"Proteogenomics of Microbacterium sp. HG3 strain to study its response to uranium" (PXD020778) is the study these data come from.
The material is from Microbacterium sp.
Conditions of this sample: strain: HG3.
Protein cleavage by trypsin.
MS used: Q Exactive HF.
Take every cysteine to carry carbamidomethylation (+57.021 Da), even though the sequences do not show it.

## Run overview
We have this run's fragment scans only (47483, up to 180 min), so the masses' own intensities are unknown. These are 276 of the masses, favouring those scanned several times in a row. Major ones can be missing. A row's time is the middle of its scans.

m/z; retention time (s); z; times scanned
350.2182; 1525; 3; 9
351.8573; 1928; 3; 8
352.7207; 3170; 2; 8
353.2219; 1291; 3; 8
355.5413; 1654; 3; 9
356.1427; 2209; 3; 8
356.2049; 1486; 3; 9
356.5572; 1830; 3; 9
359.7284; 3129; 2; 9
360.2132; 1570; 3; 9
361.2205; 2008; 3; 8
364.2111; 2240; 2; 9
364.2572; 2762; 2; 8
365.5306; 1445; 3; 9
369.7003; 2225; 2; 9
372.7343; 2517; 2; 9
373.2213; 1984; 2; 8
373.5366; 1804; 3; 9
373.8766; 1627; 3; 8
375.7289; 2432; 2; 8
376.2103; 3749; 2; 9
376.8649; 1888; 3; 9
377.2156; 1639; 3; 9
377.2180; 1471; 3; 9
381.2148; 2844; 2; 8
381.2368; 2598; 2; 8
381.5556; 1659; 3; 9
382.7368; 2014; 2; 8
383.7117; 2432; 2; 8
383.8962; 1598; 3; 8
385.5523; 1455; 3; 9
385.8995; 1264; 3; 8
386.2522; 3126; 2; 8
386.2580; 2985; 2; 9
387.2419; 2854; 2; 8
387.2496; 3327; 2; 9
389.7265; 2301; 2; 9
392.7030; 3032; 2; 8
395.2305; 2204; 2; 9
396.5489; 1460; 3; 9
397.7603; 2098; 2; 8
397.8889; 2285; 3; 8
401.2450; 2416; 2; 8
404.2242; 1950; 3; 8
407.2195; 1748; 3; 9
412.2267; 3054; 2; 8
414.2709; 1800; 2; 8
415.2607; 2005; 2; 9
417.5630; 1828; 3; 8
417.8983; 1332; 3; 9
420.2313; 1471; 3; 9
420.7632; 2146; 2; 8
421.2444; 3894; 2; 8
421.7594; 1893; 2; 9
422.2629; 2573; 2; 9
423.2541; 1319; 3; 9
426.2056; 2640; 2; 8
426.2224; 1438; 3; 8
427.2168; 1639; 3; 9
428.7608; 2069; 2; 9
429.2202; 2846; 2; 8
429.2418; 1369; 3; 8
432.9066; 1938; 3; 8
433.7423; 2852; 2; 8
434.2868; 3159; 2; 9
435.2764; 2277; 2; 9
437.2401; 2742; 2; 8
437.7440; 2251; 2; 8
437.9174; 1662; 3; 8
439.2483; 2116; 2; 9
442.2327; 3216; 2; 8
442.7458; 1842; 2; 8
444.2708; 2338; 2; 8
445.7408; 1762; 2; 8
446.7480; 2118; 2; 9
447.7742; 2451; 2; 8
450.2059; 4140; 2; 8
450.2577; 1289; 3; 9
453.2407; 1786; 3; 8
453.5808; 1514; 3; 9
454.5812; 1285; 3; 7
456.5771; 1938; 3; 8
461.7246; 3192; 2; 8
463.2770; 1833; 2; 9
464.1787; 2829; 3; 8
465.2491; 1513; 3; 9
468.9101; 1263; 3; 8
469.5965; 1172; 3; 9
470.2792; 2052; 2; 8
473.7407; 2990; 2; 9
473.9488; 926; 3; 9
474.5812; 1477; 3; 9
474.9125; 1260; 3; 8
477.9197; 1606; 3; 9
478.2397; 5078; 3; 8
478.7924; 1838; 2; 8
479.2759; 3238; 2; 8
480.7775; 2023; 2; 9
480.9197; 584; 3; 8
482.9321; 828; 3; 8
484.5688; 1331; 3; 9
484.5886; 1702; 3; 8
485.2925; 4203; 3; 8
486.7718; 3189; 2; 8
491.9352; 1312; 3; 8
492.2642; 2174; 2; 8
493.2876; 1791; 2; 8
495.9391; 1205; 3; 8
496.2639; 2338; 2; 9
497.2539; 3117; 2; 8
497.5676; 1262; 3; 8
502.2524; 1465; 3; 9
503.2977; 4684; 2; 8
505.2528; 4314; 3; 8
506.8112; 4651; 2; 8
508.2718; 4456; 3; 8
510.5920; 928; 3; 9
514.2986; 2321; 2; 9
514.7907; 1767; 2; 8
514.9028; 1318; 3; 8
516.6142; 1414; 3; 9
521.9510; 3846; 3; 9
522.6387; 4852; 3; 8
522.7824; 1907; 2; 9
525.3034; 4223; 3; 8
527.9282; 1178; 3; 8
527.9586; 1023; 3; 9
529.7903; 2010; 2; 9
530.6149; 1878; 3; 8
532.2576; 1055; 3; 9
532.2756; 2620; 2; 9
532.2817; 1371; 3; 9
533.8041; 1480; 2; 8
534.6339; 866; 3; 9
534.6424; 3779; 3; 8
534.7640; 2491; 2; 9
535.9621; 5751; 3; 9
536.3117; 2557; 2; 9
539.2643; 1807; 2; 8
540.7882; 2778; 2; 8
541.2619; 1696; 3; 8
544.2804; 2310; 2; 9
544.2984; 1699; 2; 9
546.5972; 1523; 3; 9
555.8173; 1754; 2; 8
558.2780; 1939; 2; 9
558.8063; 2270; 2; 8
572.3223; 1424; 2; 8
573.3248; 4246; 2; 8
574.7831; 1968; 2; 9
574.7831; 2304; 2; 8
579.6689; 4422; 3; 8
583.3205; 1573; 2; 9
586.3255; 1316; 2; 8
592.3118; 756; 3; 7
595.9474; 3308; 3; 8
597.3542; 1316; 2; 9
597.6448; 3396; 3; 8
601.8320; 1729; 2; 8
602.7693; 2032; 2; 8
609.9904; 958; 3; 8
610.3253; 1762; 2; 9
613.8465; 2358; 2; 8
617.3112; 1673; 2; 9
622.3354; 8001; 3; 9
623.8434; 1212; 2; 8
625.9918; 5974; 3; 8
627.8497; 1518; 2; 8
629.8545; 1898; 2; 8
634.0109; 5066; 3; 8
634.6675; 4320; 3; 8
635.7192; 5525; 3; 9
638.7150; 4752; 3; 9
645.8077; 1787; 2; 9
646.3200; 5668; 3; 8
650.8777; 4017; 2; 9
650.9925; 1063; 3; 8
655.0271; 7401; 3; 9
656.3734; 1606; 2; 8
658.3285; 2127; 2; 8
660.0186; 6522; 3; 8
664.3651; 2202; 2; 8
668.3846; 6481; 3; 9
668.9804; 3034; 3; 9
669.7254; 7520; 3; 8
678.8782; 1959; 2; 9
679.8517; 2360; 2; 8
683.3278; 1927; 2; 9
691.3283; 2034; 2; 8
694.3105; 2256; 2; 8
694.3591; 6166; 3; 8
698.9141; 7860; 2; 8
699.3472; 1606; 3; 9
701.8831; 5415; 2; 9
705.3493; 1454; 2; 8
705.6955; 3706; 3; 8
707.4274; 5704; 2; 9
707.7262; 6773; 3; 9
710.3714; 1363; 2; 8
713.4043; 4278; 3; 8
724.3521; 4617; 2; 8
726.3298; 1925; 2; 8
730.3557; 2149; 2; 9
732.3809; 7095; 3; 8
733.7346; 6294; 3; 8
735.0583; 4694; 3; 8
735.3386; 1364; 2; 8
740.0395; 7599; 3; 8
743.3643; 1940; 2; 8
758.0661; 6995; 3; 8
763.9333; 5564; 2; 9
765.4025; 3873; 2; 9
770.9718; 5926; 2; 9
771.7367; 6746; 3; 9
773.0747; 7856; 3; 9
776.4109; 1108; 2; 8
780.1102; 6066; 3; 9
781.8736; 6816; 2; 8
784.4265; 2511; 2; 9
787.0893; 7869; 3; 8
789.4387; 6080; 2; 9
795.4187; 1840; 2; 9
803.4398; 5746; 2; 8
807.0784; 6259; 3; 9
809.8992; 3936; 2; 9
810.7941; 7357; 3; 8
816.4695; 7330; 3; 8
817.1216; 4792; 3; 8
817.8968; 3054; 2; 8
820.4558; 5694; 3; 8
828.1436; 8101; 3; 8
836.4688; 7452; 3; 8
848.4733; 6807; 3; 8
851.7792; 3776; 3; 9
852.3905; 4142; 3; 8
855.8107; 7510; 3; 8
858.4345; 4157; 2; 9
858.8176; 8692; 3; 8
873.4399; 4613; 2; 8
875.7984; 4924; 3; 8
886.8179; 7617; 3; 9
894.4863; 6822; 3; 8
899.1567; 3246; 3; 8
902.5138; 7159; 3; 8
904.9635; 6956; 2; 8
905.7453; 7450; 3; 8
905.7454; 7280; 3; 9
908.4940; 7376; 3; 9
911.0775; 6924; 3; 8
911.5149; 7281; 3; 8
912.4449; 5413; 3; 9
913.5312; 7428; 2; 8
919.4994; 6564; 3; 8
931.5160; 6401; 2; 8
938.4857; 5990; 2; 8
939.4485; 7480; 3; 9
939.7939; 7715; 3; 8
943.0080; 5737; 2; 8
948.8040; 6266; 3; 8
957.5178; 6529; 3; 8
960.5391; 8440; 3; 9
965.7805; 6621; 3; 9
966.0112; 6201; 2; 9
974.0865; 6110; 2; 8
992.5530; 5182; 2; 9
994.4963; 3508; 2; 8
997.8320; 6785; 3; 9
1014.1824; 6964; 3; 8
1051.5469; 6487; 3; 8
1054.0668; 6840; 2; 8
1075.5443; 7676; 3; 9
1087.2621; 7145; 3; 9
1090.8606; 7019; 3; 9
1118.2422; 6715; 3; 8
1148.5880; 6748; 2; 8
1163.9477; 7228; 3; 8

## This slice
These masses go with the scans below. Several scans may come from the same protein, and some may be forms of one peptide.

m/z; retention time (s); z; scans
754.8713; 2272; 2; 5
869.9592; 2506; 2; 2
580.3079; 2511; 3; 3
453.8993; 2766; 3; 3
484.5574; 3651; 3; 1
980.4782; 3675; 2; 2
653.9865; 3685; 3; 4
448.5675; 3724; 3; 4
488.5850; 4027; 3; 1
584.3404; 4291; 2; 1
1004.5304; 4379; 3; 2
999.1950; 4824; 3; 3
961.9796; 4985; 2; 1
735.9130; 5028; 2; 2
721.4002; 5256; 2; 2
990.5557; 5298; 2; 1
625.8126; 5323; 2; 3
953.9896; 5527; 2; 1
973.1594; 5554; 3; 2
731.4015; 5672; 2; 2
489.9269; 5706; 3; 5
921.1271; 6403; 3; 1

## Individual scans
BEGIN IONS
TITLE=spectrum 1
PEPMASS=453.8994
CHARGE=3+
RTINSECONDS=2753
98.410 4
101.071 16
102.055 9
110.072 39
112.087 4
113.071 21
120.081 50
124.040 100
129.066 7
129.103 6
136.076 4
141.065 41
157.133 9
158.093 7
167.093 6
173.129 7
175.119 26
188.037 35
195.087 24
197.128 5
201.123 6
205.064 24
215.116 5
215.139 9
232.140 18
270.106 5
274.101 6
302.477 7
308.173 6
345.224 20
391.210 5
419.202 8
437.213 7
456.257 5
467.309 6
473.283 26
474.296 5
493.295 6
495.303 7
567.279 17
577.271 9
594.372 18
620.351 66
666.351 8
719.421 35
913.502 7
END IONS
Peak labels: 175.119 (y1) | 232.140 (y2) | 345.224 (y3) | 473.283 (y4) | 620.351 (y5) | 719.421 (y6) | 913.502 (y8) | 205.064 (b2) | 158.093 (y1-17) | 215.116 (y2-17) | 456.257 (y4-17) | 141.065 (b2-64) | 270.106 (b3-64) | 577.271 (b6-64) | 167.093 (internal-GH-28) | 195.087 (internal-GH) | 308.173 (internal-IGH) | 437.213 (internal-EIGH) | 101.071 (immonium Q) | 102.055 (immonium E) | 110.072 (immonium H) | 112.087 (immonium R-17) | 120.081 (immonium F)
Call: GM[+15.9949]EIGHVFQLGR
Posterior probability: 99%

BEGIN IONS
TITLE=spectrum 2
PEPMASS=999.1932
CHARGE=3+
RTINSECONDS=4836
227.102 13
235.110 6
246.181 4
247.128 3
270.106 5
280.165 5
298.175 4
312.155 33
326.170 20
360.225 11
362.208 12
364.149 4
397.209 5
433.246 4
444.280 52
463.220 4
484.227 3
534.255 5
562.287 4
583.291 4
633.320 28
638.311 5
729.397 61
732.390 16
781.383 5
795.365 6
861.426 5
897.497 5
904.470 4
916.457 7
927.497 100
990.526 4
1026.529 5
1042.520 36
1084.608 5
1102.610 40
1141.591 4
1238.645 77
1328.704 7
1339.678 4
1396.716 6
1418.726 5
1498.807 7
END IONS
Peak labels: 246.181 (y2) | 444.280 (y4) | 729.397 (y7) | 927.497 (y9) | 1042.520 (y10) | 1141.591 (y11) | 1238.645 (y12) | 1339.678 (y13) | 1396.716 (y14) | 362.208 (b3) | 433.246 (b4) | 562.287 (b5) | 633.320 (b6) | 732.390 (b7) | 861.426 (b8) | 1102.610 (b10) | 1328.704 (b12) | 1498.807 (b14) | 1084.608 (b10-18) | 1026.529 (b20-17^2) | 227.102 (internal-PE) | 235.110 (internal-YA) | 280.165 (internal-TPV-18) | 298.175 (internal-TPV) | 312.155 (internal-PVD) | 326.170 (internal-PEV) | 364.149 (internal-YAE) | 397.209 (internal-PEVA) | 463.220 (internal-VYAE) | 583.291 (internal-PGMPTV)
Call: VVYAEAVEKLPEVATGTPVDPTPGMPTVK
Posterior probability: 99%

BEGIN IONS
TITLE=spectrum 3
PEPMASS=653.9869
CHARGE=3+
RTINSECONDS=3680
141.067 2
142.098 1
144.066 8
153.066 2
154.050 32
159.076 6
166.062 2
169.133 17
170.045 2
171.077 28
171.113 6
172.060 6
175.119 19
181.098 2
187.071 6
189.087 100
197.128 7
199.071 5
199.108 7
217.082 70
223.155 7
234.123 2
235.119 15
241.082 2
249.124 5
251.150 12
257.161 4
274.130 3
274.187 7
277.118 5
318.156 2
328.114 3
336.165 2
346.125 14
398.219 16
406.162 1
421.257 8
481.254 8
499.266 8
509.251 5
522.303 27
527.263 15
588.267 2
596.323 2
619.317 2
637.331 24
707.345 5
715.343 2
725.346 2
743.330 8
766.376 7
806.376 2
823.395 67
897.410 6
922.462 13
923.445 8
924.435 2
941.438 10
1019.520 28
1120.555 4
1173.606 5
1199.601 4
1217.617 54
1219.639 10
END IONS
Peak labels: 175.119 (y1) | 274.187 (y2) | 421.257 (y3) | 522.303 (y4) | 637.331 (y5) | 766.376 (y6) | 823.395 (y7) | 922.462 (y8) | 1019.520 (y9) | 1120.555 (y10) | 1217.617 (y11) | 217.082 (b2) | 346.125 (b3) | 743.330 (b6) | 941.438 (b8) | 257.161 (y2-17) | 619.317 (y5-18) | 806.376 (y7-17) | 1199.601 (y11-18) | 199.071 (b2-18) | 328.114 (b3-18) | 588.267 (b5-18) | 189.087 (a2) | 715.343 (a6) | 159.076 (internal-GE-28) | 169.133 (internal-PV-28) | 171.113 (internal-PT-28) | 181.098 (internal-PT-18) | 187.071 (internal-GE) | 197.128 (internal-PV) | 199.108 (internal-PT) | 223.155 (internal-LH-28) | 235.119 (internal-HP) | 249.124 (internal-TF) | 251.150 (internal-LH) | 277.118 (internal-EF) | 318.156 (internal-HPT-18) | 336.165 (internal-HPT) | 398.219 (internal-FLH) | 406.162 (internal-EEF) | 527.263 (internal-EFLH)
Call: SEEFLHPTPVGEDTFVR
Posterior probability: 99%

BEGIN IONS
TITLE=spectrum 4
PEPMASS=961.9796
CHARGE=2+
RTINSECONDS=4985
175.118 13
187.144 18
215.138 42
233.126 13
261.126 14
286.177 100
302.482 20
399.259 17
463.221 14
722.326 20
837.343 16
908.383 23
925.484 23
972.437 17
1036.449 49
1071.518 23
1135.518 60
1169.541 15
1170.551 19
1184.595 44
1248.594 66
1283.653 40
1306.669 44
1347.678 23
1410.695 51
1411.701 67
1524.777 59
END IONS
Peak labels: 175.118 (y1) | 722.326 (y8) | 837.343 (y9) | 908.383 (y10) | 1036.449 (y11) | 1135.518 (y12) | 1248.594 (y13) | 1347.678 (y14) | 1071.518 (y12-64) | 1184.595 (y13-64) | 463.221 (internal-GLEY)
Call: LGLEYVIVQADAGAM[+15.9949]GGSR
Posterior probability: 90%
Probably mixed in: TLALLGALEDSHGVQELR, 2+, precursor 961.52. Ions: 215.138 (b2) | 286.177 (b3) | 399.259 (b4) | 925.484 (y8) | 1410.695 (y13)

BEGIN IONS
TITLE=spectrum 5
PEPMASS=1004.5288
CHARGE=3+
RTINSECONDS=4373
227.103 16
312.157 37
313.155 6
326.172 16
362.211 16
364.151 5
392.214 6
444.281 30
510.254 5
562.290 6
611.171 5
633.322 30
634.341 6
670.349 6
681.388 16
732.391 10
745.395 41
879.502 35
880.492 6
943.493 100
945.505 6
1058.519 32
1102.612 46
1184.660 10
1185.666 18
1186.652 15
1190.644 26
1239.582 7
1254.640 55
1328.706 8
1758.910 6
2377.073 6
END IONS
Relative to scan 2, this peptide measures about 16.01 Da heavier. Shared peaks include that scan's b3, b5, b6, b7, b10, b12 and y4. Moved by the same mass: that scan's y7 to 745.395, y9 to 943.493, y10 to 1058.519, y12 to 1254.640.
Peak labels: 444.281 (y4) | 745.395 (y7) | 943.493 (y9) | 1058.519 (y10) | 1254.640 (y12) | 362.211 (b3) | 562.290 (b5) | 633.322 (b6) | 732.391 (b7) | 1102.612 (b10) | 1328.706 (b12) | 681.388 (y7-64) | 1190.644 (y12-64) | 227.103 (internal-PE) | 312.157 (internal-PVD) | 326.172 (internal-PEV) | 364.151 (internal-YAE) | 510.254 (internal-PVDPT)
Call: VVYAEAVEKLPEVATGTPVDPTPGM[+15.9949]PTVK
Posterior probability: 90%

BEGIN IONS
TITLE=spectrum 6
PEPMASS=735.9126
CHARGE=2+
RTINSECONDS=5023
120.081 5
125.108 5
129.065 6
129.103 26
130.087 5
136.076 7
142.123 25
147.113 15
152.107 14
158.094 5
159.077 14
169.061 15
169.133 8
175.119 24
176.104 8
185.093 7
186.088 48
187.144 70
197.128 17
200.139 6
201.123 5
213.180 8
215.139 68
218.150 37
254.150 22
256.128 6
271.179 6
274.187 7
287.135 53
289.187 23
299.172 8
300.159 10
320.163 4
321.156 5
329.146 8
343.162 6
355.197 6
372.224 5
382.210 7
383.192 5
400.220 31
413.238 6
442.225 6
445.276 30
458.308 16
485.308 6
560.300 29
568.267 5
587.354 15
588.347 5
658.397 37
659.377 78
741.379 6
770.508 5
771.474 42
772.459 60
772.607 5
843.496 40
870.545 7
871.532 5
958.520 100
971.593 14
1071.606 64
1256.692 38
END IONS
Peak labels: 147.113 (y1) | 218.150 (y2) | 445.276 (y4) | 560.300 (y5) | 659.377 (y6) | 772.459 (y7) | 843.496 (y8) | 958.520 (y9) | 1071.606 (y10) | 1256.692 (y12) | 215.139 (b2) | 400.220 (b4) | 129.103 (y1-18) | 130.087 (y1-17) | 200.139 (y2-18) | 201.123 (y2-17) | 197.128 (b2-18) | 254.150 (b3-18) | 382.210 (b4-18) | 383.192 (b4-17) | 187.144 (a2) | 372.224 (a4) | 158.094 (internal-GQ-28) | 159.077 (internal-TG) | 186.088 (internal-GQ) | 287.135 (internal-TGQ) | 299.172 (internal-GQL) | 329.146 (internal-VDN) | 343.162 (internal-DNI) | 413.238 (internal-LDAI)
Call: LTGQLDAIVDNIAK
Posterior probability: 99%

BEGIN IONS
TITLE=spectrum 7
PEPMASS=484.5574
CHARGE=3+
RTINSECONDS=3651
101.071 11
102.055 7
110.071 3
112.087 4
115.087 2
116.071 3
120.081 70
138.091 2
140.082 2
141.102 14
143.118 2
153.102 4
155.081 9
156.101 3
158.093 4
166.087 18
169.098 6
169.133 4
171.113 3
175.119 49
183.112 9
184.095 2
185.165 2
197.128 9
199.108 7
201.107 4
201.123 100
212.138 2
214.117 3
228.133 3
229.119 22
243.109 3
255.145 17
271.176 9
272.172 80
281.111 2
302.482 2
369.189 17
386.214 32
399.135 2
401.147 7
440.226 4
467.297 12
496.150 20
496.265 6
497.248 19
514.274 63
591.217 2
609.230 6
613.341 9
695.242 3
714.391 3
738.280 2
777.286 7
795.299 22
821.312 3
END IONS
Peak labels: nothing assigned
Call: unassigned

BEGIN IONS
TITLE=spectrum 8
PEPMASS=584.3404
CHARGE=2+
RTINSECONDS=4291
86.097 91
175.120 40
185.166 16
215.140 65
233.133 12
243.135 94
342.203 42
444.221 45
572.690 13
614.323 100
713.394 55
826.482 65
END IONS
Peak labels: 175.120 (y1) | 444.221 (y4) | 614.323 (y6) | 713.394 (y7) | 826.482 (y8) | 243.135 (b2) | 342.203 (b3) | 215.140 (a2) | 86.097 (immonium L/I)
Call: ELVIVGIPGDR
Posterior probability: 99%

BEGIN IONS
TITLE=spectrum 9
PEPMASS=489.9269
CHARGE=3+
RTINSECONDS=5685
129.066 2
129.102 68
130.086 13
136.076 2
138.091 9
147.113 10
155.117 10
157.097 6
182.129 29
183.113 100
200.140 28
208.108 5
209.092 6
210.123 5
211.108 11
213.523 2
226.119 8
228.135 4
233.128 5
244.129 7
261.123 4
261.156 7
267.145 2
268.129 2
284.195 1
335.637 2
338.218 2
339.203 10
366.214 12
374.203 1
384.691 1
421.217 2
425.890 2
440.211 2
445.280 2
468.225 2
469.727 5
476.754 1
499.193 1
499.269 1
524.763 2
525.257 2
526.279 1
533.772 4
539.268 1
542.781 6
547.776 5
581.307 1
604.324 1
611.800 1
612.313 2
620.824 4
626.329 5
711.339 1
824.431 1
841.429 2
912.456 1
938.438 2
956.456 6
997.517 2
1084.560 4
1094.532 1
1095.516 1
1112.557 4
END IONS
Peak labels: nothing assigned
Call: unassigned

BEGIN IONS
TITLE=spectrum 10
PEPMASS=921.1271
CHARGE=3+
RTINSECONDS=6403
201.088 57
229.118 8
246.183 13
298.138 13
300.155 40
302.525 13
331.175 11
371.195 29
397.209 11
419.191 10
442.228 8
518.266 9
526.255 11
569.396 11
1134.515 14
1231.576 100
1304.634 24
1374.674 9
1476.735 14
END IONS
Peak labels: 246.183 (y2) | 569.396 (y5) | 1374.674 (y12) | 201.088 (b2) | 300.155 (b3) | 371.195 (b4) | 518.266 (b5) | 229.118 (internal-EV) | 397.209 (internal-PAEV) | 526.255 (internal-PAEVE)
Call: AEVAFAPAEVETATADDFENNPLLVK
Posterior probability: 90%

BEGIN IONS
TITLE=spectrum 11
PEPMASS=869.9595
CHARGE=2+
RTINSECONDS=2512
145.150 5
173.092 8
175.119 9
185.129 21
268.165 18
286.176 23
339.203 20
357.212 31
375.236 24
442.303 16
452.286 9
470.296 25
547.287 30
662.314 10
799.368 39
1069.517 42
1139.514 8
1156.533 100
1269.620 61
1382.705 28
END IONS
Peak labels: 175.119 (y1) | 375.236 (y3) | 547.287 (y5) | 662.314 (y6) | 799.368 (y7) | 1069.517 (y10) | 1156.533 (y11) | 1269.620 (y12) | 1382.705 (y13) | 185.129 (b2) | 286.176 (b3) | 357.212 (b4) | 470.296 (b5) | 1139.514 (y11-17) | 268.165 (b3-18) | 339.203 (b4-18) | 452.286 (b5-18) | 442.303 (a5) | 173.092 (internal-AT)
Call: LATALLSGNVHDGDTVR
Posterior probability: 99%

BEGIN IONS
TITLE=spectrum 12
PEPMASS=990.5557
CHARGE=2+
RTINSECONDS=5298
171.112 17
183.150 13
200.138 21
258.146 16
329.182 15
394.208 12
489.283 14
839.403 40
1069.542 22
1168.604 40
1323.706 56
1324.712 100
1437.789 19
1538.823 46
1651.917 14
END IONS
Peak labels: 1538.823 (y14) | 1651.917 (y15) | 171.112 (b2) | 329.182 (b4)
Call: IGASLLQPVSLVQLEQEVG
Posterior probability: 60%
Also possible: SIGALTIGVVTKPFSFEGR via the M+1 peak 15%

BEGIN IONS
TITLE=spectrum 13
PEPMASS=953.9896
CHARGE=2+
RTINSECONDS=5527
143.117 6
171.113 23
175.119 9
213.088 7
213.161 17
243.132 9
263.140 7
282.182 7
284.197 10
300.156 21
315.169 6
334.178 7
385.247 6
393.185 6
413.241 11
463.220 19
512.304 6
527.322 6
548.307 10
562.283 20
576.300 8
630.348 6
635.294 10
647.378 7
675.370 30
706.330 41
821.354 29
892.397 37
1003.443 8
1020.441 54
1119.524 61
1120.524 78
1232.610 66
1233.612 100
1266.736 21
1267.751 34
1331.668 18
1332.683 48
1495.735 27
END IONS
Relative to scan 4, the neutral mass is about 15.98 Da lighter. The peaks in common include scan 4's y1. Shifted by that mass: that scan's y8 to 706.330, y9 to 821.354, y10 to 892.397, y12 to 1119.524, y13 to 1232.610.
Peak labels: 175.119 (y1) | 635.294 (y7) | 706.330 (y8) | 821.354 (y9) | 892.397 (y10) | 1020.441 (y11) | 1119.524 (y12) | 1232.610 (y13) | 1331.668 (y14) | 171.113 (b2) | 284.197 (b3) | 413.241 (b4) | 576.300 (b5) | 675.370 (b6) | 1003.443 (y11-17) | 143.117 (a2) | 385.247 (a4) | 548.307 (a5) | 647.378 (a6) | 213.161 (internal-VI) | 243.132 (internal-LE) | 263.140 (internal-YV) | 300.156 (internal-GLE) | 463.220 (internal-GLEY) | 1120.524 (y12 13C) | 1233.612 (y13 13C)
Call: LGLEYVIVQADAGAMGGSR
Posterior probability: 99%

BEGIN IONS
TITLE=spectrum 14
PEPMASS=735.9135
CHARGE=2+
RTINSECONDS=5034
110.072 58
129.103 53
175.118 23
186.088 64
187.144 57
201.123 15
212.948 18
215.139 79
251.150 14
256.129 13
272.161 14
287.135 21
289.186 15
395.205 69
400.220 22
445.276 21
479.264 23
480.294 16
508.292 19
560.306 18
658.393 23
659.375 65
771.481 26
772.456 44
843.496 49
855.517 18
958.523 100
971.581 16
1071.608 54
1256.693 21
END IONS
Same precursor as scan 6 and at about the same time. Shared peaks include scan 6's y4, y5, y6, y7, y8, y9, y10 and y12.
Peak labels: 445.276 (y4) | 560.306 (y5) | 659.375 (y6) | 772.456 (y7) | 843.496 (y8) | 958.523 (y9) | 1071.608 (y10) | 1256.693 (y12) | 215.139 (b2) | 272.161 (b3) | 400.220 (b4) | 129.103 (y1-18) | 201.123 (y2-17) | 187.144 (a2) | 186.088 (internal-GQ) | 287.135 (internal-TGQ)
Call: LTGQLDAIVDNIAK
Posterior probability: 99%

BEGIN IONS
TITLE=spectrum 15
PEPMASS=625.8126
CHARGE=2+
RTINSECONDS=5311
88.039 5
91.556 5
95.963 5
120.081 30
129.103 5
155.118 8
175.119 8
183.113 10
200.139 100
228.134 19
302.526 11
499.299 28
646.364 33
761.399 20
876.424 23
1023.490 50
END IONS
Peak labels: 175.119 (y1) | 499.299 (y5) | 646.364 (y6) | 761.399 (y7) | 876.424 (y8) | 1023.490 (y9) | 228.134 (b2) | 200.139 (a2) | 88.039 (immonium D) | 120.081 (immonium F)
Call: NLFDDFPGVAR
Posterior probability: 99%

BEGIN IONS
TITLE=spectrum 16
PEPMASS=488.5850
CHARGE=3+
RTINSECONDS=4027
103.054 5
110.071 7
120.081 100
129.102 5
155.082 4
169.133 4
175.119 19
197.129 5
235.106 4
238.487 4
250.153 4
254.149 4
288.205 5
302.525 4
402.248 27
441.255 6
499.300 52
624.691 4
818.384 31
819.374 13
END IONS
Compared with scan 15, the neutral mass is about 213.12 Da heavier. The peaks in common include scan 15's y1 and y5. Moved by the same mass: scan 15's b2 to 441.255 (b4 here).
Peak labels: 175.119 (y1) | 402.248 (y4) | 499.300 (y5) | 250.153 (y5^2) | 441.255 (b4) | 818.384 (b7) | 155.082 (internal-PG) | 254.149 (internal-PGV) | 120.081 (immonium F)
Call: GRNLFDDFPGVAR
Posterior probability: 90%

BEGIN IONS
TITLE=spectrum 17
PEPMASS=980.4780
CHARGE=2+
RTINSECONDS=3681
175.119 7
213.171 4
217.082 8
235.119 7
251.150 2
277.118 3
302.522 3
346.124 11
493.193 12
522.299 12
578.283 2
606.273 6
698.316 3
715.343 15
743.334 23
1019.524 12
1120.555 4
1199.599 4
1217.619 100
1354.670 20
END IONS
The same neutral mass as scan 3, at another charge and at about the same time. Shared peaks include that scan's b2, b3, b6, y1, y4, y9, y10 and y11.
Peak labels: 175.119 (y1) | 522.299 (y4) | 1019.524 (y9) | 1120.555 (y10) | 1217.619 (y11) | 1354.670 (y12) | 217.082 (b2) | 346.124 (b3) | 493.193 (b4) | 606.273 (b5) | 743.334 (b6) | 1199.599 (y11-18) | 578.283 (a5) | 715.343 (a6) | 235.119 (internal-HP) | 251.150 (internal-LH) | 277.118 (internal-EF)
Call: SEEFLHPTPVGEDTFVR
Posterior probability: 99%

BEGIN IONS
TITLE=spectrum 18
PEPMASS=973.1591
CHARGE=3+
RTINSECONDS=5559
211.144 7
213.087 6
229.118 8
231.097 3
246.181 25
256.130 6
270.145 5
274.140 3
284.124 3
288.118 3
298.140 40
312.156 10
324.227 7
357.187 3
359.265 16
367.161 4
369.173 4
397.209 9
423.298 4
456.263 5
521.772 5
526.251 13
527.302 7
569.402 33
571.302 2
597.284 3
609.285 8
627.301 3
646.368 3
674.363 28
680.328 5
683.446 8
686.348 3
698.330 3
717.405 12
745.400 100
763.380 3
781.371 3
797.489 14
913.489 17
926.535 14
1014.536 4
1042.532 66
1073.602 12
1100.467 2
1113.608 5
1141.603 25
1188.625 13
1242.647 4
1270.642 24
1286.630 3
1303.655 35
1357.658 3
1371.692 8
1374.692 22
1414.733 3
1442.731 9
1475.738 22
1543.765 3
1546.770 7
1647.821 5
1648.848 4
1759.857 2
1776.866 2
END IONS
Against scan 10, the neutral mass is about 156.10 Da heavier. Recurring here: scan 10's y2, y5 and y12. Moved by the same mass: scan 10's b2 to 357.187 (b3 here), b5 to 674.363 (b6 here).
Peak labels: 246.181 (y2) | 359.265 (y3) | 569.402 (y5) | 683.446 (y6) | 797.489 (y7) | 926.535 (y8) | 1073.602 (y9) | 1188.625 (y10) | 1303.655 (y11) | 1374.692 (y12) | 1475.738 (y13) | 1546.770 (y14) | 1647.821 (y15) | 1776.866 (y16) | 357.187 (b3) | 674.363 (b6) | 745.400 (b7) | 913.489 (b9) | 1042.532 (b10) | 521.772 (b10^2) | 1141.603 (b11) | 571.302 (b11^2) | 1270.642 (b12) | 1371.692 (b13) | 686.348 (b13^2) | 1442.731 (b14) | 1543.765 (b15) | 1286.630 (y11-17) | 1357.658 (y12-17) | 763.380 (b15-18^2) | 646.368 (a6) | 717.405 (a7) | 1014.536 (a10) | 1113.608 (a11) | 1242.647 (a12) | 1414.733 (a14) | 211.144 (internal-PL) | 213.087 (internal-ET-18) | 229.118 (internal-EV) | 231.097 (internal-ET) | 256.130 (internal-TAT-18) | 274.140 (internal-TAT) | 288.118 (internal-TAD) | 298.140 (internal-PAE) | 324.227 (internal-PLL) | 397.209 (internal-PAEV) | 423.298 (internal-PLLV) | 526.251 (internal-PAEVE) | 627.301 (internal-PAEVET)
Call: RAEVAFAPAEVETATADDFENNPLLVK
Posterior probability: 99%

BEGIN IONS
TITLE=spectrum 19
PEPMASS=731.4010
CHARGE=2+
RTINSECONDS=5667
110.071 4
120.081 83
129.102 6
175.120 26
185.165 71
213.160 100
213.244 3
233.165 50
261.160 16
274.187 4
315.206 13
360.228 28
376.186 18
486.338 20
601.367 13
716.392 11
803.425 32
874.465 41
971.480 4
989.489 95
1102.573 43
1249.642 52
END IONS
Peak labels: 175.120 (y1) | 274.187 (y2) | 486.338 (y4) | 601.367 (y5) | 716.392 (y6) | 803.425 (y7) | 874.465 (y8) | 989.489 (y9) | 1102.573 (y10) | 1249.642 (y11) | 213.160 (b2) | 360.228 (b3) | 971.480 (y9-18) | 185.165 (a2) | 233.165 (internal-LF-28) | 261.160 (internal-LF) | 376.186 (internal-FLD) | 120.081 (immonium F)
Call: VLFLDASDDVLVR
Posterior probability: 98%

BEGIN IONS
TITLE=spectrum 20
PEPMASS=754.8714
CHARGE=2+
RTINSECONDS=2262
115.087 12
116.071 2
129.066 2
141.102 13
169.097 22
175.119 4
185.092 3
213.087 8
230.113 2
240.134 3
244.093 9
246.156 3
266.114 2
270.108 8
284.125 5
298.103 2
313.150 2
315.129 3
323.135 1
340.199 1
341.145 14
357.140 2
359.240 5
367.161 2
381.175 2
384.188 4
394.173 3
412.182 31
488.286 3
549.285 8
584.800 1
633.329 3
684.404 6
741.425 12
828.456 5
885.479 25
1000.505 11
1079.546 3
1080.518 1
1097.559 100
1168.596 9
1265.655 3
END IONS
Peak labels: 175.119 (y1) | 246.156 (y2) | 359.240 (y3) | 488.286 (y4) | 684.404 (y6) | 741.425 (y7) | 828.456 (y8) | 885.479 (y9) | 1000.505 (y10) | 1097.559 (y11) | 549.285 (y11^2) | 1168.596 (y12) | 584.800 (y12^2) | 1265.655 (y13) | 633.329 (y13^2) | 129.066 (b2) | 244.093 (b3) | 341.145 (b4) | 412.182 (b5) | 1079.546 (y11-18) | 323.135 (b4-18) | 394.173 (b5-18) | 313.150 (a4) | 384.188 (a5) | 141.102 (internal-PA-28) | 169.097 (internal-PA) | 185.092 (internal-DP-28) | 213.087 (internal-DP) | 270.108 (internal-GDP) | 284.125 (internal-DPA) | 357.140 (internal-PDGS) | 381.175 (internal-DPAP)
Call: AGDPAPDGSGPVELAR
Posterior probability: 99%

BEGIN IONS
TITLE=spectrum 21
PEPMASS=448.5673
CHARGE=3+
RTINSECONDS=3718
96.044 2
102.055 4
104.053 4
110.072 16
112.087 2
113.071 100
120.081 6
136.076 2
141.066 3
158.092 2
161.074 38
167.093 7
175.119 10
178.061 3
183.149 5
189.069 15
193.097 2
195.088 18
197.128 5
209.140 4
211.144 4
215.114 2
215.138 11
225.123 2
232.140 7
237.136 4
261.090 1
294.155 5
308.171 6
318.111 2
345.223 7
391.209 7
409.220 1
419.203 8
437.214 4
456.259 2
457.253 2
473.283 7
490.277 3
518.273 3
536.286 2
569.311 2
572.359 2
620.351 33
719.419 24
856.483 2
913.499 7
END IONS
Relative to scan 1, the neutral mass is about 16.00 Da lighter. Shared peaks include that scan's y1, y2, y3, y4, y5, y6 and y8. Shifted by that mass: scan 1's b2 to 189.069.
Peak labels: 175.119 (y1) | 232.140 (y2) | 345.223 (y3) | 473.283 (y4) | 620.351 (y5) | 719.419 (y6) | 856.483 (y7) | 913.499 (y8) | 457.253 (y8^2) | 189.069 (b2) | 318.111 (b3) | 158.092 (y1-17) | 215.114 (y2-17) | 456.259 (y4-17) | 569.311 (y10-18^2) | 161.074 (a2) | 167.093 (internal-GH-28) | 195.088 (internal-GH) | 209.140 (internal-HV-28) | 237.136 (internal-HV) | 261.090 (internal-ME) | 294.155 (internal-GHV) | 308.171 (internal-IGH) | 437.214 (internal-EIGH) | 102.055 (immonium E) | 104.053 (immonium M) | 110.072 (immonium H) | 112.087 (immonium R-17) | 120.081 (immonium F)
Call: GMEIGHVFQLGR
Posterior probability: 99%

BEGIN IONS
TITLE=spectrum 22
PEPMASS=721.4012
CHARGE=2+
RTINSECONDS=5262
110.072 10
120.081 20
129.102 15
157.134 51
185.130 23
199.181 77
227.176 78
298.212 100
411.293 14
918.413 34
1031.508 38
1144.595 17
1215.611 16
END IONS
Peak labels: 918.413 (y8) | 1031.508 (y9) | 1144.595 (y10) | 1215.611 (y11) | 227.176 (b2) | 298.212 (b3) | 411.293 (b4) | 129.102 (y1-18) | 199.181 (a2) | 157.134 (internal-LA-28) | 185.130 (internal-LA)
Call: ILAIIAELNNDDK
Posterior probability: 90%

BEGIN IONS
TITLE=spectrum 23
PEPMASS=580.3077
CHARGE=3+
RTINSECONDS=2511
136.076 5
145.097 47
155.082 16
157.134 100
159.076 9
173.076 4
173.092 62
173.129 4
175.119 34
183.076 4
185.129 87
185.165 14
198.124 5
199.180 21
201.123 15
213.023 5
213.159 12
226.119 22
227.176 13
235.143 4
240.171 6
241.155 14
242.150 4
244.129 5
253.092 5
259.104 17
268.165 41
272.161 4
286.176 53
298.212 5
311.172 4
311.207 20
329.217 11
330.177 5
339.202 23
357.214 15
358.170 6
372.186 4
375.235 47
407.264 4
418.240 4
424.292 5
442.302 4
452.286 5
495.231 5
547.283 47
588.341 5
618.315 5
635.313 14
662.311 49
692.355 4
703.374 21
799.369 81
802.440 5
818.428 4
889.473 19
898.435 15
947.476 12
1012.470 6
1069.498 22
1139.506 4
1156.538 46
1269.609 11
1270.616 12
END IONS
The same neutral mass as scan 11, at another charge and at about the same time. The peaks in common include that scan's y1, y3, y5, y6, y7, y10, y11 and y12.
Peak labels: 175.119 (y1) | 375.235 (y3) | 547.283 (y5) | 662.311 (y6) | 799.369 (y7) | 898.435 (y8) | 1069.498 (y10) | 1156.538 (y11) | 1269.609 (y12) | 635.313 (y12^2) | 185.129 (b2) | 286.176 (b3) | 357.214 (b4) | 1139.506 (y11-17) | 268.165 (b3-18) | 339.202 (b4-18) | 452.286 (b5-18) | 157.134 (a2) | 329.217 (a4) | 145.097 (internal-AT-28) | 155.082 (internal-AT-18) | 173.092 (internal-AT) | 173.129 (internal-LS-28) | 199.180 (internal-LL-28) | 201.123 (internal-LS) | 226.119 (internal-ATA-18) | 227.176 (internal-LL) | 244.129 (internal-ATA) | 253.092 (internal-HD) | 259.104 (internal-SGN) | 298.212 (internal-ALL) | 358.170 (internal-SGNV) | 372.186 (internal-LSGN) | 1270.616 (y12 13C)
Call: LATALLSGNVHDGDTVR
Posterior probability: 99%

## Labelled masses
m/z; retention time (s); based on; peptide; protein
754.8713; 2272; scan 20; AGDPAPDGSGPVELAR; Proline--tRNA ligase (A0ACD4B1R3)
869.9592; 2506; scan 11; LATALLSGNVHDGDTVR; -
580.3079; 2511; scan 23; LATALLSGNVHDGDTVR; -
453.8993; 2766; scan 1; GM[+15.9949]EIGHVFQLGR; Proline--tRNA ligase (A0ACD4B1R3)
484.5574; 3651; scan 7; unknown; -
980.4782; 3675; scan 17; SEEFLHPTPVGEDTFVR; Proline--tRNA ligase (A0ACD4B1R3)
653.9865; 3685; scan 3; SEEFLHPTPVGEDTFVR; Proline--tRNA ligase (A0ACD4B1R3)
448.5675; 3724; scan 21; GMEIGHVFQLGR; Proline--tRNA ligase (A0ACD4B1R3)
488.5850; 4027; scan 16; GRNLFDDFPGVAR; rapZ
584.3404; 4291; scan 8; ELVIVGIPGDR; Proline--tRNA ligase (A0ACD4B1R3)
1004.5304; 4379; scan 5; VVYAEAVEKLPEVATGTPVDPTPGM[+15.9949]PTVK; -
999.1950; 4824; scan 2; VVYAEAVEKLPEVATGTPVDPTPGMPTVK; -
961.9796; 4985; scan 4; LGLEYVIVQADAGAM[+15.9949]GGSR; Proline--tRNA ligase (A0ACD4B1R3)
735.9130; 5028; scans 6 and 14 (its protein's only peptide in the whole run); LTGQLDAIVDNIAK; gatC (rests on one peptide)
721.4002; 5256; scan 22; ILAIIAELNNDDK; Proline--tRNA ligase (A0ACD4B1R3)
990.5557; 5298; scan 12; IGASLLQPVSLVQLEQEVG (uncertain); Na+/H+ antiporter subunit D (A0ACD4B6P0), if the peptide is right
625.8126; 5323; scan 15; NLFDDFPGVAR; rapZ
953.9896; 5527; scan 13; LGLEYVIVQADAGAMGGSR; Proline--tRNA ligase (A0ACD4B1R3)
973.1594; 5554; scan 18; RAEVAFAPAEVETATADDFENNPLLVK; Proline--tRNA ligase (A0ACD4B1R3)
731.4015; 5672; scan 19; VLFLDASDDVLVR; rapZ
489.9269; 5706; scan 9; unknown; -
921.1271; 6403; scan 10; AEVAFAPAEVETATADDFENNPLLVK; Proline--tRNA ligase (A0ACD4B1R3)

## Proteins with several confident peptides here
- Scans 1, 3, 4, 8, 10, 13, 17, 18, 20, 21 and 22: 8 peptides of Proline--tRNA ligase (NMQ05_10590, A0ACD4B1R3, Microbacterium maritypicum). These scans cover residues 190-225, 300-310, 316-342, 410-437 and 469-481 of its 585 residues.
- Scans 15, 16 and 19: 3 peptides of RNase adapter RapZ (rapZ, A0AAD4A0E1, Microbacterium maritypicum). These scans cover residues 68-80 and 90-102 of its 290 residues.